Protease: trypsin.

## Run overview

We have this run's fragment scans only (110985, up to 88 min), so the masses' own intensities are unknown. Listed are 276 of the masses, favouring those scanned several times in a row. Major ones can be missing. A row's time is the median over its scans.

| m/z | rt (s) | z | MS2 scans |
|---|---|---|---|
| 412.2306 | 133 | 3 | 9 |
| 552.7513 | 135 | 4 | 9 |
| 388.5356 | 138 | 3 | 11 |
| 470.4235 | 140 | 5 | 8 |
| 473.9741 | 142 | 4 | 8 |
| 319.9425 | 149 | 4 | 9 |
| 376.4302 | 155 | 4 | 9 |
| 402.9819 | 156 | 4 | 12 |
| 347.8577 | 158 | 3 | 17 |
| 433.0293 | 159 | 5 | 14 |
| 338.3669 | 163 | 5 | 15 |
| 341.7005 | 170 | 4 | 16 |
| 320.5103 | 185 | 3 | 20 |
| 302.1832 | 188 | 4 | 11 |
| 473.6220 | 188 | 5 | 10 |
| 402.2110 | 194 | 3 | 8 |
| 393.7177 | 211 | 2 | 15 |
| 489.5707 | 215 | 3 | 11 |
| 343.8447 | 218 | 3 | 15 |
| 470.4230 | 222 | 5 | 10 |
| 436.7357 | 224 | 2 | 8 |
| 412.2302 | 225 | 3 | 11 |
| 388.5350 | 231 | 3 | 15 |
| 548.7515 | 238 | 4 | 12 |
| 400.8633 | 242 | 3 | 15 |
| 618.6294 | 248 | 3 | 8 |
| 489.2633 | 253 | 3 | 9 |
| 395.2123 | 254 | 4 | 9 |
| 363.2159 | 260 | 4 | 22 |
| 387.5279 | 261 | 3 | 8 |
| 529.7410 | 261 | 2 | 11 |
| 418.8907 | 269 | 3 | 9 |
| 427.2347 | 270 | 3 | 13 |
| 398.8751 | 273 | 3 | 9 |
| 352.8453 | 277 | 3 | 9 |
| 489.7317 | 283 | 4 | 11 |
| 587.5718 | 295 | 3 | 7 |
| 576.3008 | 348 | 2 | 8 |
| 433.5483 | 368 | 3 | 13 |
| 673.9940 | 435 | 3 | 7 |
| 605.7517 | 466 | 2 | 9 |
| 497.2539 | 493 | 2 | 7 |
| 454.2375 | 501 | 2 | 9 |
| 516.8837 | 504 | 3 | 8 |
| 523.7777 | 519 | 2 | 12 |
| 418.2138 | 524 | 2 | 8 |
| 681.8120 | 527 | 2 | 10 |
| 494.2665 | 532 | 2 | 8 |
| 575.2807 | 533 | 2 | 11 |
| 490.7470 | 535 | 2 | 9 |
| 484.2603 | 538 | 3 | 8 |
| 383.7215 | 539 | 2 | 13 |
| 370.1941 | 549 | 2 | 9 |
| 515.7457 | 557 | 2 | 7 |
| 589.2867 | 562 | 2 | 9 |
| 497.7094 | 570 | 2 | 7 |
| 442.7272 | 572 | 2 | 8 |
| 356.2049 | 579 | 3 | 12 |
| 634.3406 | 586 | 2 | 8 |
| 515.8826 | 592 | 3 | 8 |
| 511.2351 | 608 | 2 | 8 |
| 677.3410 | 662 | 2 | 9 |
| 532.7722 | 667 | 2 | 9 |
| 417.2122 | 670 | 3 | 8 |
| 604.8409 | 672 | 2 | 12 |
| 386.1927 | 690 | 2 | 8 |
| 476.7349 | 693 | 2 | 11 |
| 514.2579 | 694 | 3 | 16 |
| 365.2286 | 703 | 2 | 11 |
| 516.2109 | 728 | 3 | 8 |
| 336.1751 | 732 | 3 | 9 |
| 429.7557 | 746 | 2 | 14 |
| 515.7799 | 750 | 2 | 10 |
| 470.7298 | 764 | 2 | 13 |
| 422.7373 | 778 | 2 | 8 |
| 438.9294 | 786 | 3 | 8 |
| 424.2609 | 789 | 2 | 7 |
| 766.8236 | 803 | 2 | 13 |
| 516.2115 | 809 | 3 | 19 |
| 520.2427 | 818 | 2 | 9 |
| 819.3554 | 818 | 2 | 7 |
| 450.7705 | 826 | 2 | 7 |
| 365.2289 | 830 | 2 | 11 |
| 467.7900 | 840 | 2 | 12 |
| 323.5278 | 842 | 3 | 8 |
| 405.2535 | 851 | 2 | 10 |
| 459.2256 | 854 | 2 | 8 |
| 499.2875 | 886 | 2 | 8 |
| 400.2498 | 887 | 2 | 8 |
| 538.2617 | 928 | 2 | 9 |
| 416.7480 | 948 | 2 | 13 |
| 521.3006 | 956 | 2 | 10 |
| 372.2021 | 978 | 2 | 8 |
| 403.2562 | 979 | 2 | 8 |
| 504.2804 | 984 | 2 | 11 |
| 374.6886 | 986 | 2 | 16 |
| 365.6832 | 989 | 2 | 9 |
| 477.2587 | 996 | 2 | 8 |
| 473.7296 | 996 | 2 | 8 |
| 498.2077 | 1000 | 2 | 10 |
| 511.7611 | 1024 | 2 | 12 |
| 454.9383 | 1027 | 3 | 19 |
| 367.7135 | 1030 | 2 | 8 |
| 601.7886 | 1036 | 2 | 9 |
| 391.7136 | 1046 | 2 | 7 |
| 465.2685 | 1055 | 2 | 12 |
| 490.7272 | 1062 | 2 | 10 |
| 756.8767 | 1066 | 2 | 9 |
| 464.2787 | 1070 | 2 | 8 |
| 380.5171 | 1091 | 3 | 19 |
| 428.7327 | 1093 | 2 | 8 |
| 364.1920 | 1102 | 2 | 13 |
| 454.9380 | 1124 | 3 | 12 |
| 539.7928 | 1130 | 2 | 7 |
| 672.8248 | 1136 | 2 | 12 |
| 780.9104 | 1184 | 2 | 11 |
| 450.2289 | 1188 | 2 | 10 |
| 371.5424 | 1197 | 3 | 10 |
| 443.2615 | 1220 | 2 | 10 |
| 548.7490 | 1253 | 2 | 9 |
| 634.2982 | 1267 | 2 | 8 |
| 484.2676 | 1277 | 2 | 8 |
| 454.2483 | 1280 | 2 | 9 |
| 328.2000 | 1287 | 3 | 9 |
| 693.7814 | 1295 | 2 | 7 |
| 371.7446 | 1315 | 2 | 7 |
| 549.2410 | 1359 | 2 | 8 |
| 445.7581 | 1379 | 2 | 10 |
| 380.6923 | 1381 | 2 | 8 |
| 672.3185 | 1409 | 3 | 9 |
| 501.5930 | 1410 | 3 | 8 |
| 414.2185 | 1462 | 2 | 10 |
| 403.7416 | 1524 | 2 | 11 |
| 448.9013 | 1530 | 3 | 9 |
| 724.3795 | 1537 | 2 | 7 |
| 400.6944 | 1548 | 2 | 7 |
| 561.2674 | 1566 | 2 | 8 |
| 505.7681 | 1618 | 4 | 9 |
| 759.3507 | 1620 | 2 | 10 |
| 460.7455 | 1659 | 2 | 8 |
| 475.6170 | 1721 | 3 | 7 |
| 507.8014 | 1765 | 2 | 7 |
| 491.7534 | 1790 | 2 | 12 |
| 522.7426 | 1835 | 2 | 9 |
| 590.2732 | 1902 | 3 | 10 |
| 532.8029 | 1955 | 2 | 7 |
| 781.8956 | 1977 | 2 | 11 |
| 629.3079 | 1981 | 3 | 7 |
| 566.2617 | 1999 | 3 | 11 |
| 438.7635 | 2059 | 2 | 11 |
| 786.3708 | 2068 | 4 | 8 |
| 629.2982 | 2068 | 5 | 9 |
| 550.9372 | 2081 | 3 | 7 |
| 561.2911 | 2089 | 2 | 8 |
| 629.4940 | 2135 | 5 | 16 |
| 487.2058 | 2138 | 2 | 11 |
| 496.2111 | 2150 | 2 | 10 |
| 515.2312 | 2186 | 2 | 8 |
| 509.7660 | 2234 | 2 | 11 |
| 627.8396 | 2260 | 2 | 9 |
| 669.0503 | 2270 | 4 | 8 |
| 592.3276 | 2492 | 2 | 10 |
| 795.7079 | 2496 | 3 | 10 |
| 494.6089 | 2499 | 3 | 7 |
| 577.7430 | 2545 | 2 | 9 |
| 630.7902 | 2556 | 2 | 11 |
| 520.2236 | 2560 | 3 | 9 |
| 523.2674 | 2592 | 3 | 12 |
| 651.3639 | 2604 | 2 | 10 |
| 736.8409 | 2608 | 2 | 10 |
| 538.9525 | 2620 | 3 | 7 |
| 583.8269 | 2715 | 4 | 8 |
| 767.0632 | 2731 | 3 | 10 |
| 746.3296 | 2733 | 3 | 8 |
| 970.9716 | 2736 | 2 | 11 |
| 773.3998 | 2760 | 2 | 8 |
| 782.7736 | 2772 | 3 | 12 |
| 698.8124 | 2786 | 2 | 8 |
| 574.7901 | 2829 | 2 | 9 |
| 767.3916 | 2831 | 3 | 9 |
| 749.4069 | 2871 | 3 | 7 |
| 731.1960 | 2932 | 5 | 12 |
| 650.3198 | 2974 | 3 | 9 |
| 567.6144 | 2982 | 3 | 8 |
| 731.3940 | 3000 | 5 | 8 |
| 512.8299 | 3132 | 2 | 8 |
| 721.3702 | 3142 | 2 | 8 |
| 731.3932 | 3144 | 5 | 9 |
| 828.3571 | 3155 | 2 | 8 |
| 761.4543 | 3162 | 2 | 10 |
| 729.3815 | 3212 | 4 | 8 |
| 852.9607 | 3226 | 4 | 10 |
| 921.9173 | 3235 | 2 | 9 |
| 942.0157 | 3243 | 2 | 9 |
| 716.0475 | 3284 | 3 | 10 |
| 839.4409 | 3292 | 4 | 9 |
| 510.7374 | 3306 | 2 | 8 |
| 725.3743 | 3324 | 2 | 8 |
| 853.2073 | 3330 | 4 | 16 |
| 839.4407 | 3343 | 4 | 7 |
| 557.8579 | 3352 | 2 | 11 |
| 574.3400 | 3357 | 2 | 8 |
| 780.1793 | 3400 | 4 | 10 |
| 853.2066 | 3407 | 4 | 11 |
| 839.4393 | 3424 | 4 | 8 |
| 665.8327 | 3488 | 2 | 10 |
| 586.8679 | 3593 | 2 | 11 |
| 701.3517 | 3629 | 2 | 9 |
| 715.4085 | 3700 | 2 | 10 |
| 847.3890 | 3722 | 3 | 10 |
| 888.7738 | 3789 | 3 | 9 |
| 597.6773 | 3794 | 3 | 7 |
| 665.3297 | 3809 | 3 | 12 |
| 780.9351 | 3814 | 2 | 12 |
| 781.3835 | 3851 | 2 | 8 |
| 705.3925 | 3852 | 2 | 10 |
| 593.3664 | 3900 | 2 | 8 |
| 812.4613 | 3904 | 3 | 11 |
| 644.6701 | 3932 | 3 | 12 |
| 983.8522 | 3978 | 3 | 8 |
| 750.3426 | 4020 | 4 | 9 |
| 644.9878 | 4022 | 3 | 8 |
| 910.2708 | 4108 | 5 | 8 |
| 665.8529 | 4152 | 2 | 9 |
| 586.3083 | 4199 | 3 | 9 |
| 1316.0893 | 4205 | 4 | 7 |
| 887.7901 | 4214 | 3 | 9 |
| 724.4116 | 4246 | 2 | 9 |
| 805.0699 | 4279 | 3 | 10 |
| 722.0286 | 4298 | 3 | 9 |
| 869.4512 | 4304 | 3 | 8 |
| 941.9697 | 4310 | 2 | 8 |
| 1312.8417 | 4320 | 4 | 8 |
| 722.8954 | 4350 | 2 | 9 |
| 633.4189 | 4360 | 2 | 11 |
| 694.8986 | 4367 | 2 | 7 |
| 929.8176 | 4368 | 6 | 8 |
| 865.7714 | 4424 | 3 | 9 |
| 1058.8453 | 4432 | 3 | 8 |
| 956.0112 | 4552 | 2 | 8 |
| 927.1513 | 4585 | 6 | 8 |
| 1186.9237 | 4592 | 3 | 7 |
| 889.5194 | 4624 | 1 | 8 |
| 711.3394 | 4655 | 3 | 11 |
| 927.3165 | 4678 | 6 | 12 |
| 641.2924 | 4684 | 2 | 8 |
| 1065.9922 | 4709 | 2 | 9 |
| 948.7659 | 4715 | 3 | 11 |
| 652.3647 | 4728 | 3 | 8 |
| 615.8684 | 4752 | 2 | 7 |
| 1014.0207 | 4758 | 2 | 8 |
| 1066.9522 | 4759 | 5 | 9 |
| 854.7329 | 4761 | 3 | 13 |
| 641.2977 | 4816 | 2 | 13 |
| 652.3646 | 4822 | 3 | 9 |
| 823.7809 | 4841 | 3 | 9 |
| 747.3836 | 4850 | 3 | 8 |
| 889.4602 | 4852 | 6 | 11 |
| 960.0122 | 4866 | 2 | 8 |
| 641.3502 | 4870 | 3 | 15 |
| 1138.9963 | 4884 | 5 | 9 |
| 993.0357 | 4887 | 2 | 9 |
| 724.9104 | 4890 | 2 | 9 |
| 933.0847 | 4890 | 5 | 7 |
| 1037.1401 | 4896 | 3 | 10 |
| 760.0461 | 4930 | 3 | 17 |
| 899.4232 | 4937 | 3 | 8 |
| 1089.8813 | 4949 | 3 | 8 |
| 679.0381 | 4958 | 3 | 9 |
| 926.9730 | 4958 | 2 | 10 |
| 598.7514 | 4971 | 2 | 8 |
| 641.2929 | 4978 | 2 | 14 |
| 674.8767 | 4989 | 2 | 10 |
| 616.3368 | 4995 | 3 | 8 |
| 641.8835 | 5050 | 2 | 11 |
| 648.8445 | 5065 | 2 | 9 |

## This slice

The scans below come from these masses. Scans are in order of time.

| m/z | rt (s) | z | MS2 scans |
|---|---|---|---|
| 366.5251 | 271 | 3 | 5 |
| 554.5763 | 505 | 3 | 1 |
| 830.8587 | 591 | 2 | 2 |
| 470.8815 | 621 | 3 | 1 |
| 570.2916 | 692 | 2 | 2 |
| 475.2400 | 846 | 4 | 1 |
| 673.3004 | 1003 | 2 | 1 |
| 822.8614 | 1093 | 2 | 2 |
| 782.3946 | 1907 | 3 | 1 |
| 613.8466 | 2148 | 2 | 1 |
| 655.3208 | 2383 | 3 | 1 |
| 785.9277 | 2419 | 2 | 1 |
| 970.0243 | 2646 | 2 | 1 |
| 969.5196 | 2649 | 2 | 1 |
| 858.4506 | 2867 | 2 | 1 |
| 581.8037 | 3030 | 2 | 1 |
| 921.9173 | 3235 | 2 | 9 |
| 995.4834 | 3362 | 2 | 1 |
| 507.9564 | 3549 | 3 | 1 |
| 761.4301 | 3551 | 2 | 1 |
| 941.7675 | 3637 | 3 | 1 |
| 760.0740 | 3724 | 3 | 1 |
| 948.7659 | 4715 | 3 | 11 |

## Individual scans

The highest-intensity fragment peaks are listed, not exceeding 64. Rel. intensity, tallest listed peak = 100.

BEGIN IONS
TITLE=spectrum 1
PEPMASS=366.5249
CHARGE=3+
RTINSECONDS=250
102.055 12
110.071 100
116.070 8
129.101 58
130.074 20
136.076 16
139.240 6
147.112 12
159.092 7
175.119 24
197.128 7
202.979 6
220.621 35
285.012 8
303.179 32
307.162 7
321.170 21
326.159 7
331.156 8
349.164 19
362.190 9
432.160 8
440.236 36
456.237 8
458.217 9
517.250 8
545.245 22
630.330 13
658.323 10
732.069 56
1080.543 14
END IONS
Matched peaks:
y1	175.119
y2	303.179
y3	440.236
y3^2+	220.621
y7^2+	456.237
b3	458.217
b4	545.245
b5	658.323
b2-NH3	326.159
a4	517.250
a5	630.330
imm. H	110.071
imm. W	159.092
Interpretation: WRDSLHQR 0.99

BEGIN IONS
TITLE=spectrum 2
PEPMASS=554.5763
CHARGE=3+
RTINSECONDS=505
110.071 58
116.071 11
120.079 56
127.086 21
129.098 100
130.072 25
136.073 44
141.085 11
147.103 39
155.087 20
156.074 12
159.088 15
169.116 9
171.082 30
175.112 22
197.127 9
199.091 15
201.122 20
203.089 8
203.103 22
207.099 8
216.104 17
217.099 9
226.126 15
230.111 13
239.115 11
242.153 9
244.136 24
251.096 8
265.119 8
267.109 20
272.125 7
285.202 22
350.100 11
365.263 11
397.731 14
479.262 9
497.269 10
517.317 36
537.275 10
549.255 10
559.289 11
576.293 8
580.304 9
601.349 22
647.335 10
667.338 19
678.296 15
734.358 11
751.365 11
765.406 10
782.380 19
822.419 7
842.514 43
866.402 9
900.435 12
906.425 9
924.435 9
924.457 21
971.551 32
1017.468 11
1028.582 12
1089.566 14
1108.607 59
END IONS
Matched peaks:
y4	479.262
y5	580.304
y7	751.365
y8	866.402
b3	350.100
y7-NH3	734.358
imm. F	120.079
Interpretation: SM[+15.9949]DLSGTSDGNTANFK at M+1 0.65

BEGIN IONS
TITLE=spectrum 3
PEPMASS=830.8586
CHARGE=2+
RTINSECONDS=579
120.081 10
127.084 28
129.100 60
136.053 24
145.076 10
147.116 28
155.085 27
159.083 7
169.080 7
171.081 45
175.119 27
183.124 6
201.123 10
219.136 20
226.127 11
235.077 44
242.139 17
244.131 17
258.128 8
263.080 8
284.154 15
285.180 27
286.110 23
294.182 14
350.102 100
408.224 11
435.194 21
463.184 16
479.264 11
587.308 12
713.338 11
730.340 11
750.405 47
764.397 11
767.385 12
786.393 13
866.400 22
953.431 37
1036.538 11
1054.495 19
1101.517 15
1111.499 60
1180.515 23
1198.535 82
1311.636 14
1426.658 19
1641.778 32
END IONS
Matched peaks:
y2	294.182
y3	408.224
y4	479.264
y8	866.400
y9	953.431
y10	1054.495
y11	1111.499
y12	1198.535
y13	1311.636
y14	1426.658
b2	235.077
b3	350.102
b4	463.184
y12-H2O	1180.515
a4	435.194
internal LS	201.123
imm. F	120.081
Interpretation: SM[+15.9949]DLSGTSDGNTANFK 0.99

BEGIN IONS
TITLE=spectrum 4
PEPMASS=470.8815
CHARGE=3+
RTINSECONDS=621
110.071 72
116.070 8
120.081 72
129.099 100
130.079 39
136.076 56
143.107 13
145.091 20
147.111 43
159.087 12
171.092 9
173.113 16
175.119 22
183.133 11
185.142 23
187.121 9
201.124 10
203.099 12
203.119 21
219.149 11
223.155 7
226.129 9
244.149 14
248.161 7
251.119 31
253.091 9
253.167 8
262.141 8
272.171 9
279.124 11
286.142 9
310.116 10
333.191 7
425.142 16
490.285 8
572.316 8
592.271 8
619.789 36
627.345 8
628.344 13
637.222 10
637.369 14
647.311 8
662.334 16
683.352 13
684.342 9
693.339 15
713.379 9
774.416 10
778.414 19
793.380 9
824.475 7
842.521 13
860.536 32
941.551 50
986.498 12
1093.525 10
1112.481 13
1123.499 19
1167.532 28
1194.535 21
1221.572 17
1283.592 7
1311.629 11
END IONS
Matched peaks:
y1	147.111
y2	248.161
y4	490.285
y5	627.345
y6	774.416
y8	986.498
y10^2+	619.789
b3	310.116
b4	425.142
b6	637.222
y2-NH3^2+	116.070
y10-NH3	1221.572
b5-NH3^2+	253.091
imm. H	110.071
imm. F	120.081
Interpretation: N[+0.9840]GHDPDFHELTK 0.95

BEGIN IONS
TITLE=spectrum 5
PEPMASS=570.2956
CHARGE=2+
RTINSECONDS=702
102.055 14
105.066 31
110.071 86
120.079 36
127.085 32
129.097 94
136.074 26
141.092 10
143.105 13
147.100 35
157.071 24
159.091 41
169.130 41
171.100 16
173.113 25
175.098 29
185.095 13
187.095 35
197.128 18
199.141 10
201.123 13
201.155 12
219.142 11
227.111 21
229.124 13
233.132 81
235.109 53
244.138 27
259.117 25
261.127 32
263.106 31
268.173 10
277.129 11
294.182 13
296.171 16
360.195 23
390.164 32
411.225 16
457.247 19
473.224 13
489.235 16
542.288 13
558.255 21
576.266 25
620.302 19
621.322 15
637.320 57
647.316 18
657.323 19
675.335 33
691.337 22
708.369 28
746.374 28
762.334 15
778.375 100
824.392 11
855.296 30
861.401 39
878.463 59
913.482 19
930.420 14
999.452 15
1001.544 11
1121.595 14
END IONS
Matched peaks:
y3	411.225
y5	637.320
y8	878.463
b2	261.127
b3	360.195
y6-NH3	691.337
b2-CH4SO	197.128
a2	233.132
internal PEY	390.164
imm. E	102.055
imm. Y	136.074
Interpretation: M[+15.9949]IVAAPEYTK at M+1 0.99

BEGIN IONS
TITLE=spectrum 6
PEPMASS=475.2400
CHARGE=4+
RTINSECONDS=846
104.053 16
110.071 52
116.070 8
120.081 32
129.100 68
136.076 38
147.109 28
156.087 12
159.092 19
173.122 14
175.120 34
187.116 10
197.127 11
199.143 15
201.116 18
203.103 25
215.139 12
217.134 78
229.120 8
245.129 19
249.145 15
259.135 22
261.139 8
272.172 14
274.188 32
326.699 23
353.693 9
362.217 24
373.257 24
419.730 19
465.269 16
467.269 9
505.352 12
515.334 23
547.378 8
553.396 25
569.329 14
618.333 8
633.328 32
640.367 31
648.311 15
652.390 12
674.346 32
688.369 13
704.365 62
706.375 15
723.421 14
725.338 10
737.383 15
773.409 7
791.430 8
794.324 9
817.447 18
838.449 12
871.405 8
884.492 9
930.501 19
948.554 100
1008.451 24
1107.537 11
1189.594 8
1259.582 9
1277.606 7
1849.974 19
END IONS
Matched peaks:
y1	175.120
y2	274.188
y3	373.257
y7	791.430
b2	215.139
b7	871.405
b8	1008.451
b9	1107.537
b11^2+	648.311
y7-H2O	773.409
b2-H2O	197.127
b11-H2O	1277.606
imm. H	110.071
imm. F	120.081
Interpretation: ITHEQDFHVTSETVVR 0.99

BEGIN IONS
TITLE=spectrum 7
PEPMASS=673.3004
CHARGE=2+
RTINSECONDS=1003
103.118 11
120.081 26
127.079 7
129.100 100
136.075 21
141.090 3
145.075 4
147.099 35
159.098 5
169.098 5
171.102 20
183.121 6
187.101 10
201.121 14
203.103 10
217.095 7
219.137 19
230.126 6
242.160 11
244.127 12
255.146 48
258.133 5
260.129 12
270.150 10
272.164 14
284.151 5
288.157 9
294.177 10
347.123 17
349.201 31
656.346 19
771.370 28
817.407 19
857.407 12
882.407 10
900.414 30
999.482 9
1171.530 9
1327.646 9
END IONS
Matched peaks:
y6	656.346
y7	771.370
y8	900.414
y9	999.482
y11	1171.530
b4	347.123
y8-H2O	882.407
imm. F	120.081
imm. Y	136.075
Interpretation: SSGDVEN[+0.9840]GAAYFK 0.99

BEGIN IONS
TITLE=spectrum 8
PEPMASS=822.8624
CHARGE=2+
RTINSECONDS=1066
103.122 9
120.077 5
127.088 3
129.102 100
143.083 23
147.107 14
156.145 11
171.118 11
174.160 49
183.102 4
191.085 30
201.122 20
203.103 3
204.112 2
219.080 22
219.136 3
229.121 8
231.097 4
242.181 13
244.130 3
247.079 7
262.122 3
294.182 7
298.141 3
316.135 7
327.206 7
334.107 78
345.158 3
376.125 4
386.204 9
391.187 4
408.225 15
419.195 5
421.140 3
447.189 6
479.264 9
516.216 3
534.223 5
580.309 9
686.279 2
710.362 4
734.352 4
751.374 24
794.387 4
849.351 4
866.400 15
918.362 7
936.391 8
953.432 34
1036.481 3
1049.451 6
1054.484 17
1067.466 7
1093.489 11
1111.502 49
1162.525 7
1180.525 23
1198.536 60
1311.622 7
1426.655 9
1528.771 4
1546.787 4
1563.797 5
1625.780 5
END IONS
Against scan 3, this peptide measures about 15.99 Da lighter. Recurring here: that scan's y4, y8, y9, y10, y11, y12, y13 and y14. Moved by the same mass: that scan's b2 to 219.080, b3 to 334.107, b4 to 447.189.
Matched peaks:
y2	294.182
y3	408.225
y4	479.264
y5	580.309
y7	751.374
y8	866.400
y9	953.432
y10	1054.484
y11	1111.502
y12	1198.536
y13	1311.622
y14	1426.655
b2	219.080
b3	334.107
b4	447.189
b5	534.223
y1-H2O	129.102
y7-NH3	734.352
y11-H2O	1093.489
y12-H2O	1180.525
b5-H2O	516.216
a2	191.085
a4	419.195
internal LS	201.122
internal DL	229.121
Interpretation: SMDLSGTSDGNTANFK 0.99

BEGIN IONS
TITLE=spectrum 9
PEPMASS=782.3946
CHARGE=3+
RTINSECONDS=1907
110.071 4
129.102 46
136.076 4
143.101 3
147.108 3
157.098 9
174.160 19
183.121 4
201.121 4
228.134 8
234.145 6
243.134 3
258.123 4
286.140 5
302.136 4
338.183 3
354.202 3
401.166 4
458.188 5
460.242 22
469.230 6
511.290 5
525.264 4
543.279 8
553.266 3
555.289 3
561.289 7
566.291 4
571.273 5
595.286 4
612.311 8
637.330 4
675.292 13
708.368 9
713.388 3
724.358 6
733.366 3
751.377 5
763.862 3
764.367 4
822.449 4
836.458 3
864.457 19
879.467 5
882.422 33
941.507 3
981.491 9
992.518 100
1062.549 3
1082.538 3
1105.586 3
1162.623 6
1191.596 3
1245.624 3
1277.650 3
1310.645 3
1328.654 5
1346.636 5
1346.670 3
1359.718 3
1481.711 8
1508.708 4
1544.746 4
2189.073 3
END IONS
Matched peaks:
y2	234.145
y4	460.242
y5	561.289
y6	724.358
y8	882.422
y9	981.491
y10	1082.538
y14	1481.711
y21	2189.073
b2	157.098
b3	228.134
b8	751.377
b9	864.457
b11	1062.549
y5-H2O	543.279
b8-H2O	733.366
b13-H2O	1245.624
b14-H2O	1346.670
a2	129.102
internal LSH	338.183
imm. H	110.071
imm. Y	136.076
Interpretation: GVAADLSHIPTNSTVTGYTPESK 0.99

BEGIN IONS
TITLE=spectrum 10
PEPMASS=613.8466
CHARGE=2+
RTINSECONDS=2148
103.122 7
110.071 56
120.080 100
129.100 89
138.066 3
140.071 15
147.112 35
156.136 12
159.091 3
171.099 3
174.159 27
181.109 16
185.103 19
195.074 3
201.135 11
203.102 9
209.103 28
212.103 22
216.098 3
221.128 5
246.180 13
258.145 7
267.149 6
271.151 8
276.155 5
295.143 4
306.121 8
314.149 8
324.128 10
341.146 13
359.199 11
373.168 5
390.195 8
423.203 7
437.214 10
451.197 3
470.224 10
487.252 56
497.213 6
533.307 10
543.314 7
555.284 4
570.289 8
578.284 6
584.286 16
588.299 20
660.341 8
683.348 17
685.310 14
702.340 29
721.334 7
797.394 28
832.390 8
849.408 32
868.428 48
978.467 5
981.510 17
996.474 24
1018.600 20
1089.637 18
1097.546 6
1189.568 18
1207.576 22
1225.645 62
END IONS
Matched peaks:
y1	147.112
y2	246.180
y9	1018.600
y10	1089.637
b2	209.103
b3	324.128
b4	437.214
b5	584.286
b6	683.348
b7	797.394
b8	868.428
b9	981.510
b3-H2O	306.121
b7-H2O^2+	390.195
a2	181.109
imm. H	110.071
imm. F	120.080
Interpretation: HADIFVNALVK 0.99

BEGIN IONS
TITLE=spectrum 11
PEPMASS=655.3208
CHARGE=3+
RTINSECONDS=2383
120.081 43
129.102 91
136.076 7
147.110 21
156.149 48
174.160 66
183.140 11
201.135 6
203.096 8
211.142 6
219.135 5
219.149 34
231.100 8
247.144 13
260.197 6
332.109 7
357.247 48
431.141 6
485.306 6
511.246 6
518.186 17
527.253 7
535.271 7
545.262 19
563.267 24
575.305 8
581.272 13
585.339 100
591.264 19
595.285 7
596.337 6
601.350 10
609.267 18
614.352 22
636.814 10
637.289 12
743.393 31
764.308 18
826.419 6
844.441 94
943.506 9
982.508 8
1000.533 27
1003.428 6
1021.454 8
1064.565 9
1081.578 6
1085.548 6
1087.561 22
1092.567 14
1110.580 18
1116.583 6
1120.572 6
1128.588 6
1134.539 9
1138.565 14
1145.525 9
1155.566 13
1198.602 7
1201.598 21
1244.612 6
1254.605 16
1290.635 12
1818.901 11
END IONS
Matched peaks:
y1	147.110
y2	260.197
y3	357.247
y4	485.306
y5	614.352
y6	743.393
y7	844.441
y8	943.506
y9	1000.533
y10	1087.561
b2	247.144
b7	764.308
b10	1021.454
y1-H2O	129.102
y5-H2O	596.337
y9-H2O	982.508
b10-H2O	1003.428
a2	219.149
internal SDE	332.109
internal DEAD	431.141
imm. F	120.081
Interpretation: VFSDEADLSGVTEEQPLK 0.99

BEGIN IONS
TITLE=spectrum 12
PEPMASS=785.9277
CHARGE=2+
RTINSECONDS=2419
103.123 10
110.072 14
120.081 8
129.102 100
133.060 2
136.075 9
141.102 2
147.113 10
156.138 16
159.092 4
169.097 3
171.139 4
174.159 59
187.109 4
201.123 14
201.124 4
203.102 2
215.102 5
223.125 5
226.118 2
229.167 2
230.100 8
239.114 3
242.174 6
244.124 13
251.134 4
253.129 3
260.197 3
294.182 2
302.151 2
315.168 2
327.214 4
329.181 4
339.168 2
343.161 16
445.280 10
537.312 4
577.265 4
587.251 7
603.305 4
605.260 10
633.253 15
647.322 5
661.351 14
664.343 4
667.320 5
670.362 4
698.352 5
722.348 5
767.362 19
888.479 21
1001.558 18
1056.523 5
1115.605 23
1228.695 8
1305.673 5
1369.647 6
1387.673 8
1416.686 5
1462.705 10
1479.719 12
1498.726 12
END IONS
Matched peaks:
y1	147.113
y2	260.197
y4	445.280
y6	661.351
y8	888.479
y9	1001.558
y10	1115.605
y11	1228.695
b2	215.102
b3	343.161
y1-H2O	129.102
y12-NH3^2+	670.362
a2	187.109
a3	315.168
internal NLT	329.181
Interpretation: VDQLNLNLTDGQIK 0.99

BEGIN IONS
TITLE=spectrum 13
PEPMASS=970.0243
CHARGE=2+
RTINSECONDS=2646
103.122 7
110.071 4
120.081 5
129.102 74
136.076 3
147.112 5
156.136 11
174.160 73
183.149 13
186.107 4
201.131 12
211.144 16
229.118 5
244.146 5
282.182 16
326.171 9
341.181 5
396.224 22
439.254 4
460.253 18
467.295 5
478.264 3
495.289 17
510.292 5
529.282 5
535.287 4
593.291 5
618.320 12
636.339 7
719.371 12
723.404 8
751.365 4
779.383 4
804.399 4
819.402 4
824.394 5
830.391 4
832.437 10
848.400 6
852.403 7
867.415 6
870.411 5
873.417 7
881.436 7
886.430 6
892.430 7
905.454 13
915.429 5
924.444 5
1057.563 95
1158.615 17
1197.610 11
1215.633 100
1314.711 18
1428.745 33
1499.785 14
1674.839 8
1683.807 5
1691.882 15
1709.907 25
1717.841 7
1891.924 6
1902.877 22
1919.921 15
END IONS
Matched peaks:
y4	460.253
y6	618.320
y7	719.371
y10	1057.563
y10^2+	529.282
y11	1158.615
y12	1215.633
y13	1314.711
y14	1428.745
y15	1499.785
y17	1709.907
b2	229.118
b3	326.171
b4	439.254
b5	510.292
b7	723.404
y12-H2O	1197.610
internal IP-CO	183.149
internal IP	211.144
internal PLA	282.182
internal PLAN	396.224
internal PLANV	495.289
Interpretation: DIPLANVGTPQLTSAPTSR at M+1 0.99

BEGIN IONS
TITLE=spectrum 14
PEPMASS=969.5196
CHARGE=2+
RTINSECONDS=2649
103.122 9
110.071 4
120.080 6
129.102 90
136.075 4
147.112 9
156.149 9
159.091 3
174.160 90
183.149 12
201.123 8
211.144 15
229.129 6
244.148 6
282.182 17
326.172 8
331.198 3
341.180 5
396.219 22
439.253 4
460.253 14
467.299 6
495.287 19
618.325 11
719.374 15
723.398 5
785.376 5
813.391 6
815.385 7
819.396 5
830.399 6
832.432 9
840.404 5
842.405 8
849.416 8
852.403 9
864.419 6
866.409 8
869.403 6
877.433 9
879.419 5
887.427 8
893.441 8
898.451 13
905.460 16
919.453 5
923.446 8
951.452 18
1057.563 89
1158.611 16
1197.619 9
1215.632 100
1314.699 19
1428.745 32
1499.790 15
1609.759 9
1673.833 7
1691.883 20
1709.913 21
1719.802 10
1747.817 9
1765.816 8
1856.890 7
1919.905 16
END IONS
Matched peaks:
y4	460.253
y6	618.325
y7	719.374
y10	1057.563
y11	1158.611
y12	1215.632
y13	1314.699
y14	1428.745
y15	1499.790
y17	1709.913
b3	326.172
b4	439.253
b7	723.398
y12-H2O	1197.619
y17-H2O	1691.883
a2	201.123
internal PLA	282.182
Interpretation: DIPLANVGTPQLTSAPTSR 0.99

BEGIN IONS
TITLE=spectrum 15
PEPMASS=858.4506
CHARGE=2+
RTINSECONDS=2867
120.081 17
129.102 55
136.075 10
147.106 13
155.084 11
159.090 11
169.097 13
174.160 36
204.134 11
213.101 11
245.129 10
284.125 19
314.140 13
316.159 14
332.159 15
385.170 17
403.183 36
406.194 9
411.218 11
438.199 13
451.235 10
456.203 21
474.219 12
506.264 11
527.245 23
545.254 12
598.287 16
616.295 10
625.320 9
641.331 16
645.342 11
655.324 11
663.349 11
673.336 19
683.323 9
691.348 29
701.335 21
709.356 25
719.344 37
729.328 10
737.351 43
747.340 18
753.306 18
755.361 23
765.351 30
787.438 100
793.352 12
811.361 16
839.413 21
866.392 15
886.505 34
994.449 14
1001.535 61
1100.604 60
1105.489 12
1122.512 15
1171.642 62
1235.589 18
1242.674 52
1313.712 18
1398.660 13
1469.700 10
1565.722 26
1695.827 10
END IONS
Matched peaks:
y4	506.264
y7	787.438
y8	886.505
y9	1001.535
y10	1100.604
y11	1171.642
y12	1242.674
y13	1313.712
b4	403.183
b5	474.219
b6	545.254
b7	616.295
y1-H2O	129.102
b2-H2O	155.084
b3-H2O	284.125
b4-H2O	385.170
b6-H2O	527.245
b7-H2O	598.287
internal PA	169.097
internal PALEMV	641.331
Interpretation: ATETAAAVDVPALEMVK 0.99

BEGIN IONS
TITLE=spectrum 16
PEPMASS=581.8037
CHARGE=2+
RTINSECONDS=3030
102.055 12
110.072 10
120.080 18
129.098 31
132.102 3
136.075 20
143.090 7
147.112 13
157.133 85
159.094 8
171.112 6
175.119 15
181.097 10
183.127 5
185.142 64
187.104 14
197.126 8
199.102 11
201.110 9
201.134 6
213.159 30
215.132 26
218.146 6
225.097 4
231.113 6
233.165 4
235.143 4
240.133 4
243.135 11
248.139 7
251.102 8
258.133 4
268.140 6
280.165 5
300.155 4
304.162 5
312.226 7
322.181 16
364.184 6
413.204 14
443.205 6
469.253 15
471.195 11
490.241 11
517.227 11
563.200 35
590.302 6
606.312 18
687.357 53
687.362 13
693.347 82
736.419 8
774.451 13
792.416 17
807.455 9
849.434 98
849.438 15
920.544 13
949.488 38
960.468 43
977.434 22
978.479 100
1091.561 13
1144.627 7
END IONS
Matched peaks:
y1	175.119
y3	469.253
y4	606.312
y5	693.347
y6	792.416
y7	849.438
y8	978.479
y9	1091.561
y8-H2O	960.468
a2	157.133
internal LEG	300.155
imm. E	102.055
imm. H	110.072
imm. F	120.080
Interpretation: ALEGVSHFFR 0.99

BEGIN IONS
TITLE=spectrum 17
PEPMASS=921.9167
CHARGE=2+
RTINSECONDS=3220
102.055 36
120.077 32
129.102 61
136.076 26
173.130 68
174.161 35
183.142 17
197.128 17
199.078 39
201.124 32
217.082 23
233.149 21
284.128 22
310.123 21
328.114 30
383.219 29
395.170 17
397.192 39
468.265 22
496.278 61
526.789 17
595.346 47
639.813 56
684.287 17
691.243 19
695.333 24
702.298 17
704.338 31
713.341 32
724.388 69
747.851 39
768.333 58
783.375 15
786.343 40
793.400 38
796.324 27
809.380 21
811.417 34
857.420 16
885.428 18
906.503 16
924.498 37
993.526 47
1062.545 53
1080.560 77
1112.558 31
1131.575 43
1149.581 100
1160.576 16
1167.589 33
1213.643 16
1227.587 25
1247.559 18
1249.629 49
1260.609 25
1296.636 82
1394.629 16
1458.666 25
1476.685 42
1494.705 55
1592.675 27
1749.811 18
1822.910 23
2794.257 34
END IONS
Matched peaks: -
Interpretation: none found

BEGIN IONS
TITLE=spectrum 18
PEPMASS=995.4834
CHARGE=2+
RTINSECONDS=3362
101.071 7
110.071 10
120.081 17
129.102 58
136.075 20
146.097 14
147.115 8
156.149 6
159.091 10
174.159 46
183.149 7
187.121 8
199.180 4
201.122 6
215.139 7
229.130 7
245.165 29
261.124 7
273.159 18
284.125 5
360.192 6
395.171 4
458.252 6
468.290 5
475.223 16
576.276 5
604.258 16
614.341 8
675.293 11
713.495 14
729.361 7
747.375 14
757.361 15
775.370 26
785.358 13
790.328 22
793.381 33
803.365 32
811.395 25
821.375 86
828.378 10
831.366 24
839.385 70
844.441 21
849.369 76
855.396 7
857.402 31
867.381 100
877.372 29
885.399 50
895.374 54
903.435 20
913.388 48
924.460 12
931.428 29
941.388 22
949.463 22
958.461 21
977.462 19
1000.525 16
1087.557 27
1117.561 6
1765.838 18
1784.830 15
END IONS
Relative to scan 11, this peptide measures about 26.01 Da heavier. The peaks in common include that scan's y1, y5, y7, y9 and y10. Moved by the same mass: scan 11's b2 to 273.159, b7 to 790.328.
Matched peaks:
y1	147.115
y5	614.341
y7	844.441
y9	1000.525
y10	1087.557
b2	273.159
b3	360.192
b4	475.223
b5	604.258
b6	675.293
b7	790.328
y1-H2O	129.102
y4-NH3	468.290
b8-H2O	885.399
a2	245.165
imm. Q	101.071
imm. F	120.081
Interpretation: [+26.0157]-VFSDEADLSGVTEEQPLK 0.90

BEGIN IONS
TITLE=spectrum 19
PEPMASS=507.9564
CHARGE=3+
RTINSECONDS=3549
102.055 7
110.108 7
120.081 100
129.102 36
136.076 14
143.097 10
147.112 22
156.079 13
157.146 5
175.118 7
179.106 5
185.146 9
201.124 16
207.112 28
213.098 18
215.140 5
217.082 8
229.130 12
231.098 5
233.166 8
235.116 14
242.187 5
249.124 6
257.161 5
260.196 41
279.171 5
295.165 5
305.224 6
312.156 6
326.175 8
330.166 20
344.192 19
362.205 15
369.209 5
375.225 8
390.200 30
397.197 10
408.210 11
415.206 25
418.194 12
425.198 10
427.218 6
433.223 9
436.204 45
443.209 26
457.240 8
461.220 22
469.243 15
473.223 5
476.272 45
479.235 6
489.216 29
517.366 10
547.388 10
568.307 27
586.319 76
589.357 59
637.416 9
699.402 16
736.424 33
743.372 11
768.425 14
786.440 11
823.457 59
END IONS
Matched peaks:
y1	147.112
y2	260.196
y3	375.225
y4	476.272
y5	589.357
y6	736.424
y7	823.457
b2	257.161
b5	586.319
b6	699.402
b7	786.440
y1-H2O	129.102
y2-H2O	242.187
b2-H2O^2+	120.081
b4-H2O	469.243
b5-H2O	568.307
b7-H2O	768.425
internal TV	201.124
internal LT	215.140
internal TD	217.082
internal ET	231.098
internal ETV-H2O	312.156
internal ETV	330.166
internal FLT	362.205
imm. E	102.055
Interpretation: KQETVLSFLTDLK 0.99

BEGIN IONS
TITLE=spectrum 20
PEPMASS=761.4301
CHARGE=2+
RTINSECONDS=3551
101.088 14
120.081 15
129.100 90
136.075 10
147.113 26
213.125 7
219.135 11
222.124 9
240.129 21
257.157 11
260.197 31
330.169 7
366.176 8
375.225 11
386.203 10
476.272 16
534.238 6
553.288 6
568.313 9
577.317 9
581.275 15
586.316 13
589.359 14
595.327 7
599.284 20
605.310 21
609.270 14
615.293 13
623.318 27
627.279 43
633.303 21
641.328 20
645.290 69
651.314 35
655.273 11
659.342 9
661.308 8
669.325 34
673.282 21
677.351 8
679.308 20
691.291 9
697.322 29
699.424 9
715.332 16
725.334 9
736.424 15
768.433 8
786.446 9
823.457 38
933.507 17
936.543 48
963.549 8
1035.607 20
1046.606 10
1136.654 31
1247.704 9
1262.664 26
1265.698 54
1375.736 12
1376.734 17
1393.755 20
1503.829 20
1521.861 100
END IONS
Same neutral mass as scan 19, at another charge and at about the same time. The peaks in common include scan 19's b7, y1, y2, y3, y4, y5, y6 and y7.
Matched peaks:
y1	147.113
y2	260.197
y3	375.225
y4	476.272
y5	589.359
y6	736.424
y7	823.457
y8	936.543
y9	1035.607
y10	1136.654
y11	1265.698
y12	1393.755
b2	257.157
b3	386.203
b5	586.316
b7	786.446
b8	933.507
b11	1262.664
b12	1375.736
y11-H2O	1247.704
y12-NH3	1376.734
b5-H2O	568.313
b7-H2O	768.433
b11-NH3^2+	623.318
precursor	1521.861
internal ETV	330.169
imm. F	120.081
Interpretation: KQETVLSFLTDLK 0.99

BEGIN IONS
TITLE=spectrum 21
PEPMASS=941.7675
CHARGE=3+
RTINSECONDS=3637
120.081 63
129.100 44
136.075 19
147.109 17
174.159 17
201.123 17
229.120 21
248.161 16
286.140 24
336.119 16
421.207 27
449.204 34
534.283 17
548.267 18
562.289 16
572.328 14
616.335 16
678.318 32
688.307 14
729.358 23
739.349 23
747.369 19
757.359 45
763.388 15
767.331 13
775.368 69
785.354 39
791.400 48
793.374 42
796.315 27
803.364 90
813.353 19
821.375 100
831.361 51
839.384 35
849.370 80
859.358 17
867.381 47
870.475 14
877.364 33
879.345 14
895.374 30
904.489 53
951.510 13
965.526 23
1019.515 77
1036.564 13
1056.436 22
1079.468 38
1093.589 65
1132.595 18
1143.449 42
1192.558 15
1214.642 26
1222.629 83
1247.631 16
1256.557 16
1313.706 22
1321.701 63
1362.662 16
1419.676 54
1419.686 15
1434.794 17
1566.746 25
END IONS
Matched peaks:
y2	248.161
b5	678.318
b6	791.400
b7	904.489
b8	1019.515
b9	1132.595
b10	1247.631
b11	1362.662
b12	1419.676
b13	1566.746
b13-NH3^2+	775.368
internal SLM[+15.9949]T	449.204
imm. F	120.081
imm. Y	136.075
Interpretation: RTEYQLLDIDDGFLSLM[+15.9949]TM[+15.9949]DGETK 0.90

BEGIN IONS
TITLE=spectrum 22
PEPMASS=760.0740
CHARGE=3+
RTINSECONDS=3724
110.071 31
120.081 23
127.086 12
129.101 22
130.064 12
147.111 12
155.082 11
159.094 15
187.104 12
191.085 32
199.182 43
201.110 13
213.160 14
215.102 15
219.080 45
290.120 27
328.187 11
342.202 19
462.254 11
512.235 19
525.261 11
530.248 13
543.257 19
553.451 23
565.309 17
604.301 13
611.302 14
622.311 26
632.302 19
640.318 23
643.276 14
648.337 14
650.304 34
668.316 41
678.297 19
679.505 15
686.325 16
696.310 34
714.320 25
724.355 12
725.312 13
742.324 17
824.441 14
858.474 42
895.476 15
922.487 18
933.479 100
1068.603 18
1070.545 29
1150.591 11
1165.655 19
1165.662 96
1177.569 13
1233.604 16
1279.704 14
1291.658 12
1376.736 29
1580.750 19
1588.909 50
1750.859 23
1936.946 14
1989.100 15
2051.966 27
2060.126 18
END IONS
Matched peaks:
y1	147.111
y4	462.254
y5	648.337
y7	858.474
y9	1068.603
y10	1165.662
y11	1279.704
y17	1989.100
y18	2060.126
b2	219.080
b3	290.120
y1-H2O	129.101
b2-CH4SO	155.082
a2	191.085
imm. H	110.071
imm. F	120.081
imm. W	159.094
Interpretation: M[+15.9949]AAFLALQHNPPLPIWSLDK 0.90

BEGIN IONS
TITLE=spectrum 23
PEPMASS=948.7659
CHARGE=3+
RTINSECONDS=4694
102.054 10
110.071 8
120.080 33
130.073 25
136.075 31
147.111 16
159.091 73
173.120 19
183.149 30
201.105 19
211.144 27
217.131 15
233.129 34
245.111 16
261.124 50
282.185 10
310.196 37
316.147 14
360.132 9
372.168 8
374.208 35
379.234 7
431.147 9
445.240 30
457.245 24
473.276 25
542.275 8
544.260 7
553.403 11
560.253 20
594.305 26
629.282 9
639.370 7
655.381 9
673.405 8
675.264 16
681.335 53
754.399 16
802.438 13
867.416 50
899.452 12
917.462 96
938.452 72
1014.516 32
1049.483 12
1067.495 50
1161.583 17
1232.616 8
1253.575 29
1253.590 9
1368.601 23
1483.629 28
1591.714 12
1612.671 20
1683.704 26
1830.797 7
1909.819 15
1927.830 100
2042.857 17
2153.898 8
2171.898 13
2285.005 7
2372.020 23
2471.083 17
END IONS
Matched peaks:
y1	147.111
y3	457.245
y4	594.305
y5	681.335
y6	867.416
y7	938.452
y8	1067.495
y9	1253.575
y10	1368.601
y11	1483.629
y12	1612.671
y13	1683.704
y15	1927.830
y16	2042.857
y17	2171.898
y19	2372.020
y20	2471.083
b2	261.124
b3	374.208
b4	473.276
b7	802.438
b8	917.462
b9	1014.516
b10	1161.583
b11	1232.616
b14	1591.714
y8-H2O	1049.483
y15-H2O	1909.819
y17-H2O	2153.898
b6-H2O	655.381
b8-H2O	899.452
a2	233.129
internal PI-CO	183.149
internal PI	211.144
internal SHF	372.168
internal PIVSIE	639.370
internal PFAEDD	675.264
imm. E	102.054
imm. H	110.071
imm. F	120.080
imm. Y	136.075
imm. W	159.091
Interpretation: YPIVSIEDPFAEDDWEAWSHFYK 0.95

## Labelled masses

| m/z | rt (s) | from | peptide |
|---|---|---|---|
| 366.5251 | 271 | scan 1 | WRDSLHQR |
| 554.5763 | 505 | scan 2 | SM[+15.9949]DLSGTSDGNTANFK at M+1 (uncertain) |
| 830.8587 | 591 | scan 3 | SM[+15.9949]DLSGTSDGNTANFK |
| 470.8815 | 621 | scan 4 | N[+0.9840]GHDPDFHELTK |
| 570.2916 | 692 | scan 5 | M[+15.9949]IVAAPEYTK at M+1 |
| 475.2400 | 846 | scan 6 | ITHEQDFHVTSETVVR |
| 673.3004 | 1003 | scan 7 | SSGDVEN[+0.9840]GAAYFK |
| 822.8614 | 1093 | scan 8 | SMDLSGTSDGNTANFK |
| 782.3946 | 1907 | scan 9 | GVAADLSHIPTNSTVTGYTPESK |
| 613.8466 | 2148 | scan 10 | HADIFVNALVK |
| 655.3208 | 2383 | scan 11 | VFSDEADLSGVTEEQPLK |
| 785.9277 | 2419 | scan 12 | VDQLNLNLTDGQIK |
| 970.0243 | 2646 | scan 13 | DIPLANVGTPQLTSAPTSR at M+1 |
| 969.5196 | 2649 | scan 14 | DIPLANVGTPQLTSAPTSR |
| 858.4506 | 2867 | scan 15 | ATETAAAVDVPALEMVK |
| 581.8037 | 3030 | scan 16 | ALEGVSHFFR |
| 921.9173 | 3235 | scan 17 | no label |
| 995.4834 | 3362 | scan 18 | [+26.0157]-VFSDEADLSGVTEEQPLK |
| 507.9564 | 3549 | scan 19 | KQETVLSFLTDLK |
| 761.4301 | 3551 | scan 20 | KQETVLSFLTDLK |
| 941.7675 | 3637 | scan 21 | RTEYQLLDIDDGFLSLM[+15.9949]TM[+15.9949]DGETK |
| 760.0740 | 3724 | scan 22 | M[+15.9949]AAFLALQHNPPLPIWSLDK |
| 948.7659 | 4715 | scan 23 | YPIVSIEDPFAEDDWEAWSHFYK |